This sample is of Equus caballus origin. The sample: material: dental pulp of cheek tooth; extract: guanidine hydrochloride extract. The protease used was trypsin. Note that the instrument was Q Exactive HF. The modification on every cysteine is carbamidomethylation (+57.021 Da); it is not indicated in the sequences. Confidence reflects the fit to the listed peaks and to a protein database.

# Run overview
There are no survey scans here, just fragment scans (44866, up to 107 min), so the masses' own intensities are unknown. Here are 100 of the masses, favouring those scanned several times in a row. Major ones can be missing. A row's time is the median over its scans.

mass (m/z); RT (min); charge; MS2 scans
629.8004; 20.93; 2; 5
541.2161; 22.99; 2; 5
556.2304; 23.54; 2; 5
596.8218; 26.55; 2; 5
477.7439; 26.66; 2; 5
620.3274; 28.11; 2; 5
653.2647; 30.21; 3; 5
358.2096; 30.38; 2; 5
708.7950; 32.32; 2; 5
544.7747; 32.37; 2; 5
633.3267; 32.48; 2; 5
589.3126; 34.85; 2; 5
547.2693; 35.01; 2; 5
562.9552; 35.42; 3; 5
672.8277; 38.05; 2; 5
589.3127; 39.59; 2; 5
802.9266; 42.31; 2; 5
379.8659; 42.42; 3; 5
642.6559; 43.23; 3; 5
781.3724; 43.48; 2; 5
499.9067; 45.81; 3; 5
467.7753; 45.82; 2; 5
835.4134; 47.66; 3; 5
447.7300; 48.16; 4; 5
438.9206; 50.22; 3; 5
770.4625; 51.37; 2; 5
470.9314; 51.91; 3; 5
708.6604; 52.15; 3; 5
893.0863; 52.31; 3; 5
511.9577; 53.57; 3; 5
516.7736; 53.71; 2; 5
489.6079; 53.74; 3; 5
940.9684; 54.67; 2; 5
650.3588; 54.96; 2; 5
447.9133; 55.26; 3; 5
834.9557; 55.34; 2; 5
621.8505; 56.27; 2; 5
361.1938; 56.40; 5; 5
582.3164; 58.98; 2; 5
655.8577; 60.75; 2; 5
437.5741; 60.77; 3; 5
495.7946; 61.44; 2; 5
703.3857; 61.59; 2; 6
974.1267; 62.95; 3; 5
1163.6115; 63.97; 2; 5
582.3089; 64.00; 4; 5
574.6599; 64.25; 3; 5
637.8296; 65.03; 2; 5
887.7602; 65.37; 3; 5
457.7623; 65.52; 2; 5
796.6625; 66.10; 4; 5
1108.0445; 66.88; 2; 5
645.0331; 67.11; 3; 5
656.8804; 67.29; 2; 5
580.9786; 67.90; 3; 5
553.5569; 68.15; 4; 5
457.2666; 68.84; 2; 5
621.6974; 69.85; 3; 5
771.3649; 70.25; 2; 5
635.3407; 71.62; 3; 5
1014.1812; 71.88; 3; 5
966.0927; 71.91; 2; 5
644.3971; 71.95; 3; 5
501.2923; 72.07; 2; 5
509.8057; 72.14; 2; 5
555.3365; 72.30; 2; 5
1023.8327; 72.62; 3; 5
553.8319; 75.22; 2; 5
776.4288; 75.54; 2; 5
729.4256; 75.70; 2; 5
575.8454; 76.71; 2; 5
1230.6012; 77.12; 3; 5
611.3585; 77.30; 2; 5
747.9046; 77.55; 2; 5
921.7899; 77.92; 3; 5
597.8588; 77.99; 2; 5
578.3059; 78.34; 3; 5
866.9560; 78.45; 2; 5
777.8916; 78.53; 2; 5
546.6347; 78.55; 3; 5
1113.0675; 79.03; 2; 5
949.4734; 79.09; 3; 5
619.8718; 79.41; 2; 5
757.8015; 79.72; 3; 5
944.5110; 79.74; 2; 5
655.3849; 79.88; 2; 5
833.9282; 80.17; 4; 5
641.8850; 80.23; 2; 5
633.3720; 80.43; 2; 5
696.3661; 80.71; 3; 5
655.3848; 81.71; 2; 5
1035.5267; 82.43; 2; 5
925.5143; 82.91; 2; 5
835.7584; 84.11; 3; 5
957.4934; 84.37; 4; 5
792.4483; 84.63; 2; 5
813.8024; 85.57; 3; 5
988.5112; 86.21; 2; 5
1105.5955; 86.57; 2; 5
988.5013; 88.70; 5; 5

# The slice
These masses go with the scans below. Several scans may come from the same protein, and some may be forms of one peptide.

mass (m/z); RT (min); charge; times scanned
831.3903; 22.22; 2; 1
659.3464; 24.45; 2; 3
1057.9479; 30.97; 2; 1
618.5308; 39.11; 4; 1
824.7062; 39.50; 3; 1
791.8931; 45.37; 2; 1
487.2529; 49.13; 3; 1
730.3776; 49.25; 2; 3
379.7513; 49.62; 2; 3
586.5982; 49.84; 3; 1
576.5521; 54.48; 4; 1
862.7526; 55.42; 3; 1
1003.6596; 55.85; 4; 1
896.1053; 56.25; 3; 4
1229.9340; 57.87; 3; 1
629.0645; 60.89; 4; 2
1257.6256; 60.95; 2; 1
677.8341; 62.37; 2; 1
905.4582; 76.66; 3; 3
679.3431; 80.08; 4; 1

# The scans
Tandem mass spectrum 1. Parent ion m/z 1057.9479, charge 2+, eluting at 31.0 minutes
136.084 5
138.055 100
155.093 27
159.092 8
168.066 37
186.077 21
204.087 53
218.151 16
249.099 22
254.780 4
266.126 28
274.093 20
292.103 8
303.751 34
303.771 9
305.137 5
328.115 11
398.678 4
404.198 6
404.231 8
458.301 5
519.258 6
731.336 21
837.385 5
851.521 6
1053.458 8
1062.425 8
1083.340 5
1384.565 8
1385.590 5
Potential peptides:
1. HQTVEQNTDGCNPDDWAK (prob. 0.90)
Protein: a variant or close relative of Serotransferrin (TF, P27425)
Peak assignments: 218.151 -> y2, 404.231 -> y3, 519.258 -> y4, 731.336 -> y6, 1062.425 -> y9, 266.126 -> b2, 837.385 -> b7, 1053.458 -> b9, 1384.565 -> b12, 249.099 -> b2-NH3, 328.115 -> internal PDD, 159.092 -> imm(W)

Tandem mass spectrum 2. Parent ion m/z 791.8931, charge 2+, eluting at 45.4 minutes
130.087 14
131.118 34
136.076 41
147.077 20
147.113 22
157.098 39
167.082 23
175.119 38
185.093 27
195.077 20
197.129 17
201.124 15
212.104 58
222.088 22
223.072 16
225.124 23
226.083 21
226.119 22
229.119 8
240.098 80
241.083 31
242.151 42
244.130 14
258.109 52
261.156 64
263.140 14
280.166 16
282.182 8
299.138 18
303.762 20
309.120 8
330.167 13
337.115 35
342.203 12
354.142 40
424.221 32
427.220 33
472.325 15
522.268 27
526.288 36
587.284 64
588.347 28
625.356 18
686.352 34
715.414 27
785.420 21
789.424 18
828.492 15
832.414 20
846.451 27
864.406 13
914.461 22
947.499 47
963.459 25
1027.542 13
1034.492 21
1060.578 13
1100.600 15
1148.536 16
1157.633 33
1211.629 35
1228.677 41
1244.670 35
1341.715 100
Potential peptides:
1. EQNPSLEVVYYNK (prob. 0.99)
Protein: Sidoreflexin (SFXN3, A0A3Q2LUC2)
Peak assignments: 147.113 -> y1, 261.156 -> y2, 424.221 -> y3, 587.284 -> y4, 686.352 -> y5, 785.420 -> y6, 914.461 -> y7, 1027.542 -> y8, 1211.629 -> y10, 258.109 -> b2, 130.087 -> y1-NH3, 244.130 -> y2-NH3, 240.098 -> b2-H2O, 241.083 -> b2-NH3, 354.142 -> b3-H2O, 299.138 -> internal NPS, 330.167 -> internal SLE, 342.203 -> internal LEV, 427.220 -> internal PSLE, 526.288 -> internal PSLEV, 625.356 -> internal PSLEVV, 136.076 -> imm(Y)

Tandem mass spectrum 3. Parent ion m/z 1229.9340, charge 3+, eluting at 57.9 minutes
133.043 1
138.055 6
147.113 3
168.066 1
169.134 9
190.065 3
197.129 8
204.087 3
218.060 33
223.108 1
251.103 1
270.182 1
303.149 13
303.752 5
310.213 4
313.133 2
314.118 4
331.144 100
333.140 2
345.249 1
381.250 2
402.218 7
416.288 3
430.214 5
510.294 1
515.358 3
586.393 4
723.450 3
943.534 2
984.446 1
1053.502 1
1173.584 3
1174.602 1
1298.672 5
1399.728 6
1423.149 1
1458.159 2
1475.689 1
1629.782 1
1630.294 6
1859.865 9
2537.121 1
Potential peptides:
1. CGLVPVLAENYETRPGSACVDTPEEGYHAVAVVK (prob. 0.90)
Protein: a variant or close relative of Serotransferrin (TF, P27425)
Peak assignments: 147.113 -> y1, 345.249 -> y3, 416.288 -> y4, 515.358 -> y5, 586.393 -> y6, 723.450 -> y7, 943.534 -> y9, 1298.672 -> y12, 1399.728 -> y13, 1629.782 -> y30++, 218.060 -> b2, 331.144 -> b3, 430.214 -> b4, 313.133 -> b3-H2O, 133.043 -> a1, 190.065 -> a2, 303.149 -> a3, 402.218 -> a4, 169.134 -> internal VP-CO, 197.129 -> internal VP, 270.182 -> internal GLV, 310.213 -> internal LVP, 381.250 -> internal PVLA, 510.294 -> internal PVLAE

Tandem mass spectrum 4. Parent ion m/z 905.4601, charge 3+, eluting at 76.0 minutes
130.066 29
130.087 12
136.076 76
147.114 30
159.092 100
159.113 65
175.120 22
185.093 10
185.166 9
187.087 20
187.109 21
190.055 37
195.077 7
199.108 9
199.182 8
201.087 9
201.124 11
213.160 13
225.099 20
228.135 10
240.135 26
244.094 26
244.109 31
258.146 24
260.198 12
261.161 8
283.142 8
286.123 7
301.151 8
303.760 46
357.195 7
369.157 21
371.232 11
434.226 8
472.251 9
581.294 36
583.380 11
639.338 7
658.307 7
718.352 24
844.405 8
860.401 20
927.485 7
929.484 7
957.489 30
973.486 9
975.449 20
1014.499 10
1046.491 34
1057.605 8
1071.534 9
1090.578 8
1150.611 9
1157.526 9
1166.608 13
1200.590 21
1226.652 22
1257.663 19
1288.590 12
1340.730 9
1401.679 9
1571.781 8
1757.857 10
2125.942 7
Potential peptides:
1. SVDGKEDLIWGLLNQAQEHFGTEK (prob. 0.99)
Protein: Serotransferrin (TF, P27425)
Peak assignments: 147.114 -> y1, 434.226 -> y4, 581.294 -> y5, 718.352 -> y6, 975.449 -> y8, 1046.491 -> y9, 1288.590 -> y11, 1401.679 -> y12, 1571.781 -> y14, 1757.857 -> y15, 187.109 -> b2, 844.405 -> b8, 957.489 -> b9, 1200.590 -> b11, 130.087 -> y1-NH3, 258.146 -> y2-H2O, 130.066 -> y2-NH3++, 1157.526 -> y10-NH3, 159.113 -> a2, 228.135 -> internal LN, 244.109 -> internal WG, 301.151 -> internal DGK, 357.195 -> internal IWG, 159.092 -> imm(W)

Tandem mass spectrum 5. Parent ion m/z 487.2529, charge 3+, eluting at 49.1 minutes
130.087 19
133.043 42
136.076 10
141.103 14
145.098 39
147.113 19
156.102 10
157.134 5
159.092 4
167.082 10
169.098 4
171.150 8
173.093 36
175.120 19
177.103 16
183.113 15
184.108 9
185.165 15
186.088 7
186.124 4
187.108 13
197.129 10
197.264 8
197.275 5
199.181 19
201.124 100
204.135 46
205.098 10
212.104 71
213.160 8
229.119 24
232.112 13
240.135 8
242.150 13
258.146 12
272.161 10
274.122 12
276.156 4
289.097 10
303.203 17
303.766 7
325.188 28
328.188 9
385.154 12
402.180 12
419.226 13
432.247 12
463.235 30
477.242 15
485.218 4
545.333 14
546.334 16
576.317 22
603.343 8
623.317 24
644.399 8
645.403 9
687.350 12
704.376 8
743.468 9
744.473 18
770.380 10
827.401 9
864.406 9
Potential peptides:
1. TAVPNLCQLCVGK (prob. 0.99)
Protein: Serotransferrin (TF, P27425)
Peak assignments: 147.113 -> y1, 204.135 -> y2, 303.203 -> y3, 463.235 -> y4, 576.317 -> y5, 704.376 -> y6, 864.406 -> y7, 173.093 -> b2, 272.161 -> b3, 130.087 -> y1-NH3, 186.124 -> y2-H2O, 187.108 -> y2-NH3, 687.350 -> y6-NH3, 145.098 -> a2, 325.188 -> internal PNL, 402.180 -> internal LCQ, 485.218 -> internal PNLC, 133.043 -> imm(C(cam))
Probably co-isolated: FGFGFGGTGK (2+), giving 205.098 -> b2, 419.226 -> y5, 623.317 -> y7, 770.380 -> y8, 827.401 -> y9

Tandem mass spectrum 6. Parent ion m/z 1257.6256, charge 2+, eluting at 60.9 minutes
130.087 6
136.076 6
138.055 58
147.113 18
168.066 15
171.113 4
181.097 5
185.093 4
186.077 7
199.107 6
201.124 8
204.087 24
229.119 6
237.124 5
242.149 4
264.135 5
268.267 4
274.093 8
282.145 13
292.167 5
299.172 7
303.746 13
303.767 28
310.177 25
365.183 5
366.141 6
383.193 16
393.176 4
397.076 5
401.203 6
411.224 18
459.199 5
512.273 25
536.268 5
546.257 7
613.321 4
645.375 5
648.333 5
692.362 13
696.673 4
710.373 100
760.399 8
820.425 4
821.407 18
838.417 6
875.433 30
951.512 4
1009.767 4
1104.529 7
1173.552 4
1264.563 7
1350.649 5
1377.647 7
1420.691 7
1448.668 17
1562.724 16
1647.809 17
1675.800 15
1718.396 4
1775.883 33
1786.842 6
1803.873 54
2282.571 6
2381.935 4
Potential peptides:
1. DLLFRDDTQCLANLQPTTTYK with an M+1 precursor (prob. 0.90)
Protein: Serotransferrin (TF, P27425)
Peak assignments: 147.113 -> y1, 310.177 -> y2, 411.224 -> y3, 512.273 -> y4, 613.321 -> y5, 710.373 -> y6, 838.417 -> y7, 951.512 -> y8, 229.119 -> b2, 645.375 -> b5, 760.399 -> b6, 875.433 -> b7, 1104.529 -> b9, 1264.563 -> b10, 1377.647 -> b11, 1448.668 -> b12, 1562.724 -> b13, 1675.800 -> b14, 1803.873 -> b15, 130.087 -> y1-NH3, 292.167 -> y2-H2O, 692.362 -> y6-H2O, 820.425 -> y7-H2O, 821.407 -> y7-NH3, 1786.842 -> b15-NH3, 201.124 -> a2, 1420.691 -> a12, 1647.809 -> a14, 1775.883 -> a15, 171.113 -> internal PT-CO, 181.097 -> internal PT-H2O, 199.107 -> internal PT, 242.149 -> internal LQ, 299.172 -> internal LAN, 401.203 -> internal PTTT, 459.199 -> internal CLAN, 136.076 -> imm(Y)

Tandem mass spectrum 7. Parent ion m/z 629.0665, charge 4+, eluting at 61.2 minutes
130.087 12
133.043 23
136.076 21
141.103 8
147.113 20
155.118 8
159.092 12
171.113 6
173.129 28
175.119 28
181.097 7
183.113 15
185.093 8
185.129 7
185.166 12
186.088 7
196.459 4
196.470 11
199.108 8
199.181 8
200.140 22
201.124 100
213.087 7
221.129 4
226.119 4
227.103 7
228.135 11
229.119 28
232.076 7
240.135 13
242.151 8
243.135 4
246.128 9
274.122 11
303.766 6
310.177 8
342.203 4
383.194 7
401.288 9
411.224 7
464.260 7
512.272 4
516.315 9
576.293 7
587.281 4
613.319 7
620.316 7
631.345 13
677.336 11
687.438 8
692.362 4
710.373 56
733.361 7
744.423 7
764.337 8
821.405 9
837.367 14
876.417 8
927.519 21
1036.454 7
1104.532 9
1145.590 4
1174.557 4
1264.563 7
Potential peptides:
1. DLLFRDDTQCLANLQPTTTYK (prob. 0.99)
Protein: Serotransferrin (TF, P27425)
Peak assignments: 147.113 -> y1, 310.177 -> y2, 411.224 -> y3, 512.272 -> y4, 613.319 -> y5, 710.373 -> y6, 229.119 -> b2, 342.203 -> b3, 1104.532 -> b9, 1264.563 -> b10, 130.087 -> y1-NH3, 692.362 -> y6-H2O, 821.405 -> y7-NH3, 201.124 -> a2, 133.043 -> imm(C(cam)), 136.076 -> imm(Y)

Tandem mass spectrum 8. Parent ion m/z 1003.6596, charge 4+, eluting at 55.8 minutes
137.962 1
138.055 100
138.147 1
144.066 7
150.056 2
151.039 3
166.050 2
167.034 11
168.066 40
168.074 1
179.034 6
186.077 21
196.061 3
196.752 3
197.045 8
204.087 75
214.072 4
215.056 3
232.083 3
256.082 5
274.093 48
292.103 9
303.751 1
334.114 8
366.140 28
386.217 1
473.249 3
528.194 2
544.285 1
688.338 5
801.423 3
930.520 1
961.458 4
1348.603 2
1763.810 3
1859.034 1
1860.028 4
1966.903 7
Potential peptides: unknown

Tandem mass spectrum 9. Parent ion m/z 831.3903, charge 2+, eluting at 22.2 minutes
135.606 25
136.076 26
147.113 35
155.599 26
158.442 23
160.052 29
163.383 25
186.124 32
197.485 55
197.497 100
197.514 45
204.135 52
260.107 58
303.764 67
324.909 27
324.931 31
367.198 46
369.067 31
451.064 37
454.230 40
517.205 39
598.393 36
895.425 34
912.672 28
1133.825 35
Potential peptides:
1. VCQELHNQQASYGK (prob. 0.99)
Protein: Serotransferrin (TF, P27425)
Peak assignments: 147.113 -> y1, 204.135 -> y2, 367.198 -> y3, 454.230 -> y4, 895.425 -> y8, 260.107 -> b2, 517.205 -> b4, 186.124 -> y2-H2O, 136.076 -> imm(Y)

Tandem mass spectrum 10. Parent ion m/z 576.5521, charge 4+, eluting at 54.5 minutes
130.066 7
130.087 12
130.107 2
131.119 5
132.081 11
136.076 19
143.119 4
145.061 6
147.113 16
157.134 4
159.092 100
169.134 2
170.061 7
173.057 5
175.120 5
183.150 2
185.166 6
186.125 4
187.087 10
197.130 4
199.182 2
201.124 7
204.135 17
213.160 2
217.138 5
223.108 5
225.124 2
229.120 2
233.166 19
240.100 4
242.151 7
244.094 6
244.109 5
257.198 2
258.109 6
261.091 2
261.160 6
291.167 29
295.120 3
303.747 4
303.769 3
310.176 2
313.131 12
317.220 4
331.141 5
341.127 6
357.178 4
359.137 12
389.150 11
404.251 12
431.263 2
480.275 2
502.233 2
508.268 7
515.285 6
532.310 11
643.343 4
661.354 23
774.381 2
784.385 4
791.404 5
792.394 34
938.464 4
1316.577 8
Potential peptides:
1. IFLQDIKKPDQDDWENGLK with an M+1 precursor (prob. 0.80)
Protein: Ferritin heavy chain (FTH1, Q8MIP0), if the peptide is right
Peak assignments: 147.113 -> y1, 317.220 -> y3, 431.263 -> y4, 1316.577 -> y11, 261.160 -> b2, 130.087 -> y1-NH3, 233.166 -> a2, 357.178 -> internal LQD, 159.092 -> imm(W)

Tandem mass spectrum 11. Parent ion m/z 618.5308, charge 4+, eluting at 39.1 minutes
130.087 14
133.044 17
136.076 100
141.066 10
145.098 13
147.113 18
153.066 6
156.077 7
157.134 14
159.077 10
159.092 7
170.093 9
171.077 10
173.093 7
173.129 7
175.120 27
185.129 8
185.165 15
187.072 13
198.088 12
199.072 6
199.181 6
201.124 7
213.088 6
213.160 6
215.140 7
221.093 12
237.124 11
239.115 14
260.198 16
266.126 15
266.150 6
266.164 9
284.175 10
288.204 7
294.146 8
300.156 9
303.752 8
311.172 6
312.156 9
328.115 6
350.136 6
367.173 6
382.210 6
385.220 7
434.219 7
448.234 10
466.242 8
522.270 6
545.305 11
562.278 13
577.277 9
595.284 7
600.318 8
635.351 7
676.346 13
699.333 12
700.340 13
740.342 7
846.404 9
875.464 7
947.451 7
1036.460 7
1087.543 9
Relative to scan 1, this peptide measures about 356.21 Da heavier. Shared peaks include scan 1's b2. Shifted by that mass: that scan's y4 to 875.464 (y7 here), y6 to 1087.543 (y9 here).
Potential peptides:
1. HQTVEQNTDGCNPDDWAKDLK (prob. 0.90)
Protein: a variant or close relative of Serotransferrin (TF, P27425)
Peak assignments: 147.113 -> y1, 260.198 -> y2, 875.464 -> y7, 1087.543 -> y9, 266.126 -> b2, 367.173 -> b3, 466.242 -> b4, 595.284 -> b5, 130.087 -> y1-NH3, 448.234 -> b4-H2O, 577.277 -> b5-H2O, 133.044 -> imm(C(cam)), 159.092 -> imm(W)

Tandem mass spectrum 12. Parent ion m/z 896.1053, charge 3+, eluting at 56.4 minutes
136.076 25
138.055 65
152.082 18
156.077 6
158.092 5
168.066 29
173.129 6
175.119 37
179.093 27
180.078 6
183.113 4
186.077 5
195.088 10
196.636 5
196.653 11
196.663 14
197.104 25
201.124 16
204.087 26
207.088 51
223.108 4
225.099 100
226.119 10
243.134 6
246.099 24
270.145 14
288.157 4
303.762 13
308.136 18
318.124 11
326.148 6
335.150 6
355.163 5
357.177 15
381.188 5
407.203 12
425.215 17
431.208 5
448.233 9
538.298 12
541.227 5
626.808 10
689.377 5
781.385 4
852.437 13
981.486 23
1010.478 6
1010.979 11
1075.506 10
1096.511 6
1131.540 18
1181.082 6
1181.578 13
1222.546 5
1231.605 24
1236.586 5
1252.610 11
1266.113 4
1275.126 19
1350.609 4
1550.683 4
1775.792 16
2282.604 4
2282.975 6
Potential peptides:
1. HSTVLENLPQEADRDEYQLLCR (prob. 0.99)
Protein: Serotransferrin (TF, P27425)
Peak assignments: 175.119 -> y1, 335.150 -> y2, 448.233 -> y3, 689.377 -> y5, 852.437 -> y6, 981.486 -> y7, 1096.511 -> y8, 1252.610 -> y9, 626.808 -> y9++, 1010.478 -> y16++, 1131.540 -> y18++, 1181.082 -> y19++, 1231.605 -> y20++, 1275.126 -> y21++, 225.099 -> b2, 326.148 -> b3, 425.215 -> b4, 538.298 -> b5, 781.385 -> b7, 158.092 -> y1-NH3, 318.124 -> y2-NH3, 431.208 -> y3-NH3, 1350.609 -> y10-NH3, 1550.683 -> y12-NH3, 1775.792 -> y14-NH3, 1266.113 -> y21-H2O++, 207.088 -> b2-H2O, 308.136 -> b3-H2O, 407.203 -> b4-H2O, 197.104 -> a2, 173.129 -> internal TV-CO, 183.113 -> internal TV-H2O, 201.124 -> internal TV, 226.119 -> internal PQ, 243.134 -> internal LE, 270.145 -> internal STV-H2O, 288.157 -> internal STV, 355.163 -> internal PQE, 357.177 -> internal LEN, 541.227 -> internal PQEAD, 136.076 -> imm(Y), 1010.979 -> y16++ isotope, 1181.578 -> y19++ isotope

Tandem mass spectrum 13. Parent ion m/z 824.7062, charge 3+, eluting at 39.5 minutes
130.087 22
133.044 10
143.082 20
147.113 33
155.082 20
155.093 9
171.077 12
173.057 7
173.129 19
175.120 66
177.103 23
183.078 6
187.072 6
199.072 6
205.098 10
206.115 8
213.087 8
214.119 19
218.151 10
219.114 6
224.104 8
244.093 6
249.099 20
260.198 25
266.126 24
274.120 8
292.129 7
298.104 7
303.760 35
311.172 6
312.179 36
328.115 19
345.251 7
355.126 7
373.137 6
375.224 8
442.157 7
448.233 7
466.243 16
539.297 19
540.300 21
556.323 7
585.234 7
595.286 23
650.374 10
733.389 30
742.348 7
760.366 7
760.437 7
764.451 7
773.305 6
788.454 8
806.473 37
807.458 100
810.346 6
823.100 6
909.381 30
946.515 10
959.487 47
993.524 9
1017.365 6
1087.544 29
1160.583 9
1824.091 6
Potential peptides:
1. HQTVEQNTDGCNPDDWAKDLK with an M+1 precursor (prob. 0.90)
Protein: a variant or close relative of Serotransferrin (TF, P27425)
Peak assignments: 147.113 -> y1, 260.198 -> y2, 375.224 -> y3, 760.437 -> y6, 1087.544 -> y9, 266.126 -> b2, 466.243 -> b4, 595.286 -> b5, 130.087 -> y1-NH3, 249.099 -> b2-NH3, 448.233 -> b4-H2O, 328.115 -> internal PDD, 442.157 -> internal NPDD, 585.234 -> internal PDDWA, 133.044 -> imm(C(cam))

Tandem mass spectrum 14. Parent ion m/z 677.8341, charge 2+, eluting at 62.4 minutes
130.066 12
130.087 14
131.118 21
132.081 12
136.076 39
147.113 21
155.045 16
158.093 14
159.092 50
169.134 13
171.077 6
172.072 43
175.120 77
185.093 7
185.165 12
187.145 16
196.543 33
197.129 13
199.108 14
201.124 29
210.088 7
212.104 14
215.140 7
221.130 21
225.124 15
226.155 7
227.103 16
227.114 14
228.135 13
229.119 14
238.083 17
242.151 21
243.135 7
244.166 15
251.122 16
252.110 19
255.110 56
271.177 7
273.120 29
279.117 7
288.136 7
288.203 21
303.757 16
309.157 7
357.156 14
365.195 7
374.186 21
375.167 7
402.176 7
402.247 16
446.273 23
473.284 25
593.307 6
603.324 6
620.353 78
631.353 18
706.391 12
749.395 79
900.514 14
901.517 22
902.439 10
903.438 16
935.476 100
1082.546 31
Potential peptides:
1. GNTFWEFANIR (prob. 0.99)
Protein: Olfactomedin like 1 (OLFML1, F6QLR9)
Peak assignments: 175.120 -> y1, 288.203 -> y2, 402.247 -> y3, 473.284 -> y4, 620.353 -> y5, 749.395 -> y6, 935.476 -> y7, 1082.546 -> y8, 172.072 -> b2, 273.120 -> b3, 158.093 -> y1-NH3, 271.177 -> y2-NH3, 603.324 -> y5-NH3, 155.045 -> b2-NH3, 255.110 -> b3-H2O, 402.176 -> b4-H2O, 228.135 -> internal NI, 159.092 -> imm(W)
Probably co-isolated: NHLVEIPPNLPSSLVELR (3+), giving 252.110 -> b2, 365.195 -> b3, 593.307 -> b5, 706.391 -> b6, 900.514 -> y8

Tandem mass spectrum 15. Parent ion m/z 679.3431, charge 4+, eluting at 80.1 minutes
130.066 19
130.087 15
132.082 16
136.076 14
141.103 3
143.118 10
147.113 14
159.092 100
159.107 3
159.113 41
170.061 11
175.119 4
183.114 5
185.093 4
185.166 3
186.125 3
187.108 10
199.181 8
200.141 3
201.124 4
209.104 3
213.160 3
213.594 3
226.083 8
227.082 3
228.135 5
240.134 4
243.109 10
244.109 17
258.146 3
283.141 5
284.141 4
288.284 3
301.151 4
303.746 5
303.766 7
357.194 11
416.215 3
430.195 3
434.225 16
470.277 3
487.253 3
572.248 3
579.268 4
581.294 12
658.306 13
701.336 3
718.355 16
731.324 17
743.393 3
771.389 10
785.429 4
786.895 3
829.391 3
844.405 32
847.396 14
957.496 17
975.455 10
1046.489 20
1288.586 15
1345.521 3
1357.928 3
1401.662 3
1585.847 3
Same neutral mass as scan 4, at another charge, but 4 min later. The peaks in common include that scan's y1, y4, y5, y6, y8, y9, y11 and y12.
Potential peptides:
1. SVDGKEDLIWGLLNQAQEHFGTEK (prob. 0.99)
Protein: Serotransferrin (TF, P27425)
Peak assignments: 147.113 -> y1, 434.225 -> y4, 581.294 -> y5, 718.355 -> y6, 847.396 -> y7, 283.141 -> y7+++, 975.455 -> y8, 1046.489 -> y9, 1288.586 -> y11, 1401.662 -> y12, 701.336 -> y12++, 187.108 -> b2, 487.253 -> b5, 731.324 -> b7, 844.405 -> b8, 957.496 -> b9, 130.087 -> y1-NH3, 258.146 -> y2-H2O, 130.066 -> y2-NH3++, 416.215 -> y4-H2O, 209.104 -> y4-NH3++, 829.391 -> y7-H2O, 579.268 -> y10-NH3++, 159.113 -> a2, 186.125 -> internal GK, 200.141 -> internal LN-CO, 228.135 -> internal LN, 243.109 -> internal NQ, 244.109 -> internal WG, 301.151 -> internal DGK, 357.194 -> internal IWG, 430.195 -> internal DGKE, 470.277 -> internal LIWG, 159.092 -> imm(W)

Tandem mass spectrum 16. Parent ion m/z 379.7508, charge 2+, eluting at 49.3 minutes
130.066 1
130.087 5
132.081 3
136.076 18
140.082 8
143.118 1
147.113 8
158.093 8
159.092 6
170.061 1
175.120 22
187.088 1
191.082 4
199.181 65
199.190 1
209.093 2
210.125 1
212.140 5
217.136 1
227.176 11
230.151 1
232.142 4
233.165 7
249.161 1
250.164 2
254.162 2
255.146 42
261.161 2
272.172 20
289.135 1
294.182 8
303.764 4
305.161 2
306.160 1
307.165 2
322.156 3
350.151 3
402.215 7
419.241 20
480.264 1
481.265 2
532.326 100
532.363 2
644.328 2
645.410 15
Potential peptides: no confident match

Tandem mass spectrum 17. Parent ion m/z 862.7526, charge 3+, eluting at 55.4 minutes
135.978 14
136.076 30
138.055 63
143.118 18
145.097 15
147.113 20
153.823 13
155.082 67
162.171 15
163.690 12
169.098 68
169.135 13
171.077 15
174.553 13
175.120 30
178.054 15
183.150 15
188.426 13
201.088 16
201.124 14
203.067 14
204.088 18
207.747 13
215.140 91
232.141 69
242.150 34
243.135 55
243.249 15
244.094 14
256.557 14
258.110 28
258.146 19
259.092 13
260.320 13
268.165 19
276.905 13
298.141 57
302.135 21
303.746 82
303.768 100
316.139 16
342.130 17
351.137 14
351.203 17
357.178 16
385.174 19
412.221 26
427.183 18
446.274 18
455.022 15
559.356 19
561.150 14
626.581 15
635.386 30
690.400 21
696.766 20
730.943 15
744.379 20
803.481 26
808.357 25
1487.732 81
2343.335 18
Potential peptides:
1. IESDVQEPAEPEDDLDIMLGNKK with an M+1 precursor (prob. 0.90)
Protein: Eukaryotic translation initiation factor 2 subunit 2 (LOC111772161, A0A5F5PEA2)
Peak assignments: 147.113 -> y1, 446.274 -> y4, 559.356 -> y5, 690.400 -> y6, 803.481 -> y7, 1487.732 -> y13, 744.379 -> y13++, 243.135 -> b2, 427.183 -> b4-H2O, 215.140 -> a2, 298.141 -> internal EPA, 302.135 -> internal SDV, 342.130 -> internal PED, 357.178 -> internal VQE

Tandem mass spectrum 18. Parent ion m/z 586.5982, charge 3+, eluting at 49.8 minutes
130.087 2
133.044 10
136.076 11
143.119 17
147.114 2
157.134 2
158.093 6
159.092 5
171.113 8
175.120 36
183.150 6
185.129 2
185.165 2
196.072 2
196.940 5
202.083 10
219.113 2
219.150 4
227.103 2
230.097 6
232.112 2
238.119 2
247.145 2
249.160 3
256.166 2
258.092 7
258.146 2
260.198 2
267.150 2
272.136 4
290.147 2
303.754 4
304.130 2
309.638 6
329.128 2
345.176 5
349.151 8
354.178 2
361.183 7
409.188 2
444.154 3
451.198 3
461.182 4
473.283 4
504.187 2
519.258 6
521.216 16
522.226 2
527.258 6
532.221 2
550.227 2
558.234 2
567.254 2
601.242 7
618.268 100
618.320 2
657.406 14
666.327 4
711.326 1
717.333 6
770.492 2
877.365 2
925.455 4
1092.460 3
Potential peptides:
1. AVSNFFAGSCVPCADR (prob. 0.99)
Protein: Serotransferrin (TF, P27425)
Peak assignments: 175.120 -> y1, 290.147 -> y2, 361.183 -> y3, 521.216 -> y4, 618.268 -> y5, 309.638 -> y5++, 717.333 -> y6, 877.365 -> y7, 1092.460 -> y10, 171.113 -> b2, 258.146 -> b3, 519.258 -> b5, 666.327 -> b6, 158.093 -> y1-NH3, 272.136 -> y2-H2O, 504.187 -> y4-NH3, 601.242 -> y5-NH3, 354.178 -> b4-H2O, 143.119 -> a2, 202.083 -> internal SN, 219.113 -> internal FA, 230.097 -> internal PC-CO, 258.092 -> internal PC, 329.128 -> internal PCA, 349.151 -> internal SNF, 409.188 -> internal NFF, 444.154 -> internal PCAD, 133.044 -> imm(C(cam))

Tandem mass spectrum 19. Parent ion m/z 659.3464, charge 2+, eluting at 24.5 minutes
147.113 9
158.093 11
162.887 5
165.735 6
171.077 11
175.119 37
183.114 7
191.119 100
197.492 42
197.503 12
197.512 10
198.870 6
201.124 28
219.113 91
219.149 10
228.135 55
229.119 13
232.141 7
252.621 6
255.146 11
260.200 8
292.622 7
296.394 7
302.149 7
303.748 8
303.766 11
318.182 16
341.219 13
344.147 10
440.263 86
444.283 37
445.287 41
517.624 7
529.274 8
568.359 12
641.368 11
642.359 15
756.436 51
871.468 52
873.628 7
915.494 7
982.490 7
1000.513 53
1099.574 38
Potential peptides:
1. AFVEDSTKPAPR (prob. 0.99)
Protein: Olfactomedin like 1 (OLFML1, F6QLR9)
Peak assignments: 175.119 -> y1, 440.263 -> y4, 568.359 -> y5, 756.436 -> y7, 871.468 -> y8, 1000.513 -> y9, 1099.574 -> y10, 219.113 -> b2, 318.182 -> b3, 158.093 -> y1-NH3, 255.146 -> y2-NH3, 982.490 -> y9-H2O, 191.119 -> a2, 201.124 -> internal VE-CO, 229.119 -> internal VE, 344.147 -> internal VED

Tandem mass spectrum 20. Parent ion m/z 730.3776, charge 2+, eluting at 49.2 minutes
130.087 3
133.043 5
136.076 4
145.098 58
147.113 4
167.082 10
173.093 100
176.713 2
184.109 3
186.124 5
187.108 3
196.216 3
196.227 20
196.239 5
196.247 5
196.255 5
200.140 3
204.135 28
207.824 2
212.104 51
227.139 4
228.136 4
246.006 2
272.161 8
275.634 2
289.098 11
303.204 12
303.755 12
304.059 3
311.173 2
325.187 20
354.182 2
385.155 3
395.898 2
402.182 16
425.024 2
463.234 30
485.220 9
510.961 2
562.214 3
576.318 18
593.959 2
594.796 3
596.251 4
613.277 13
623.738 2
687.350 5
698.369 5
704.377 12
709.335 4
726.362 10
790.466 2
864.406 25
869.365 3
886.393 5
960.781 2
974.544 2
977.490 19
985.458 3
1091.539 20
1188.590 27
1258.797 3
Same neutral mass as scan 5, at another charge and at about the same time. The peaks in common include scan 5's b3, y1, y2, y3, y4, y5, y6 and y7.
Potential peptides:
1. TAVPNLCQLCVGK (prob. 0.99)
Protein: Serotransferrin (TF, P27425)
Peak assignments: 147.113 -> y1, 204.135 -> y2, 303.204 -> y3, 463.234 -> y4, 576.318 -> y5, 704.377 -> y6, 864.406 -> y7, 977.490 -> y8, 1091.539 -> y9, 1188.590 -> y10, 594.796 -> y10++, 173.093 -> b2, 272.161 -> b3, 130.087 -> y1-NH3, 186.124 -> y2-H2O, 187.108 -> y2-NH3, 687.350 -> y6-NH3, 145.098 -> a2, 184.109 -> internal PN-CO, 200.140 -> internal NL-CO, 212.104 -> internal PN, 228.136 -> internal NL, 289.098 -> internal CQ, 311.173 -> internal VPN, 325.187 -> internal PNL, 402.182 -> internal LCQ, 485.220 -> internal PNLC, 562.214 -> internal CQLC, 613.277 -> internal PNLCQ, 726.362 -> internal PNLCQL, 133.043 -> imm(C(cam))

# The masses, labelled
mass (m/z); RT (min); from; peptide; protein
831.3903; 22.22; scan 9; VCQELHNQQASYGK; TF
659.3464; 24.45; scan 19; AFVEDSTKPAPR; OLFML1
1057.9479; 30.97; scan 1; HQTVEQNTDGCNPDDWAK; a variant or close relative of TF
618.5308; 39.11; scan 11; HQTVEQNTDGCNPDDWAKDLK; a variant or close relative of TF
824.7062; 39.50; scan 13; HQTVEQNTDGCNPDDWAKDLK with an M+1 precursor; a variant or close relative of TF
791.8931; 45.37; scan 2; EQNPSLEVVYYNK; SFXN3
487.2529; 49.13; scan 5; TAVPNLCQLCVGK; TF
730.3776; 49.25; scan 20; TAVPNLCQLCVGK; TF
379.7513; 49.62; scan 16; unknown; -
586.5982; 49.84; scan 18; AVSNFFAGSCVPCADR; TF
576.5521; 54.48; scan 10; IFLQDIKKPDQDDWENGLK with an M+1 precursor (uncertain); FTH1, if the peptide is right
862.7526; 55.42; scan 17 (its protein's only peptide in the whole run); IESDVQEPAEPEDDLDIMLGNKK with an M+1 precursor; Eukaryotic translation initiation factor 2 subunit 2 (A0A5F5PEA2) (rests on one peptide)
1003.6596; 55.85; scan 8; unknown; -
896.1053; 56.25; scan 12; HSTVLENLPQEADRDEYQLLCR; TF
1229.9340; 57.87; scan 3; CGLVPVLAENYETRPGSACVDTPEEGYHAVAVVK; a variant or close relative of TF
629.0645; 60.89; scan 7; DLLFRDDTQCLANLQPTTTYK; TF
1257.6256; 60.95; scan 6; DLLFRDDTQCLANLQPTTTYK with an M+1 precursor; TF
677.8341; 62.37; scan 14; GNTFWEFANIR; OLFML1
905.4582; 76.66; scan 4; SVDGKEDLIWGLLNQAQEHFGTEK; TF
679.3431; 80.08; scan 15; SVDGKEDLIWGLLNQAQEHFGTEK; TF

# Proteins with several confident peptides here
- Scans 1, 3, 4, 5, 6, 7, 9, 11, 12, 13, 15, 18 and 20: 9 peptides of Serotransferrin (TF, P27425) or of its close relatives.
- Scans 14 and 19: 2 peptides of Olfactomedin like 1 (OLFML1, F6QLR9). These scans cover residues 196-218 of its 415 residues.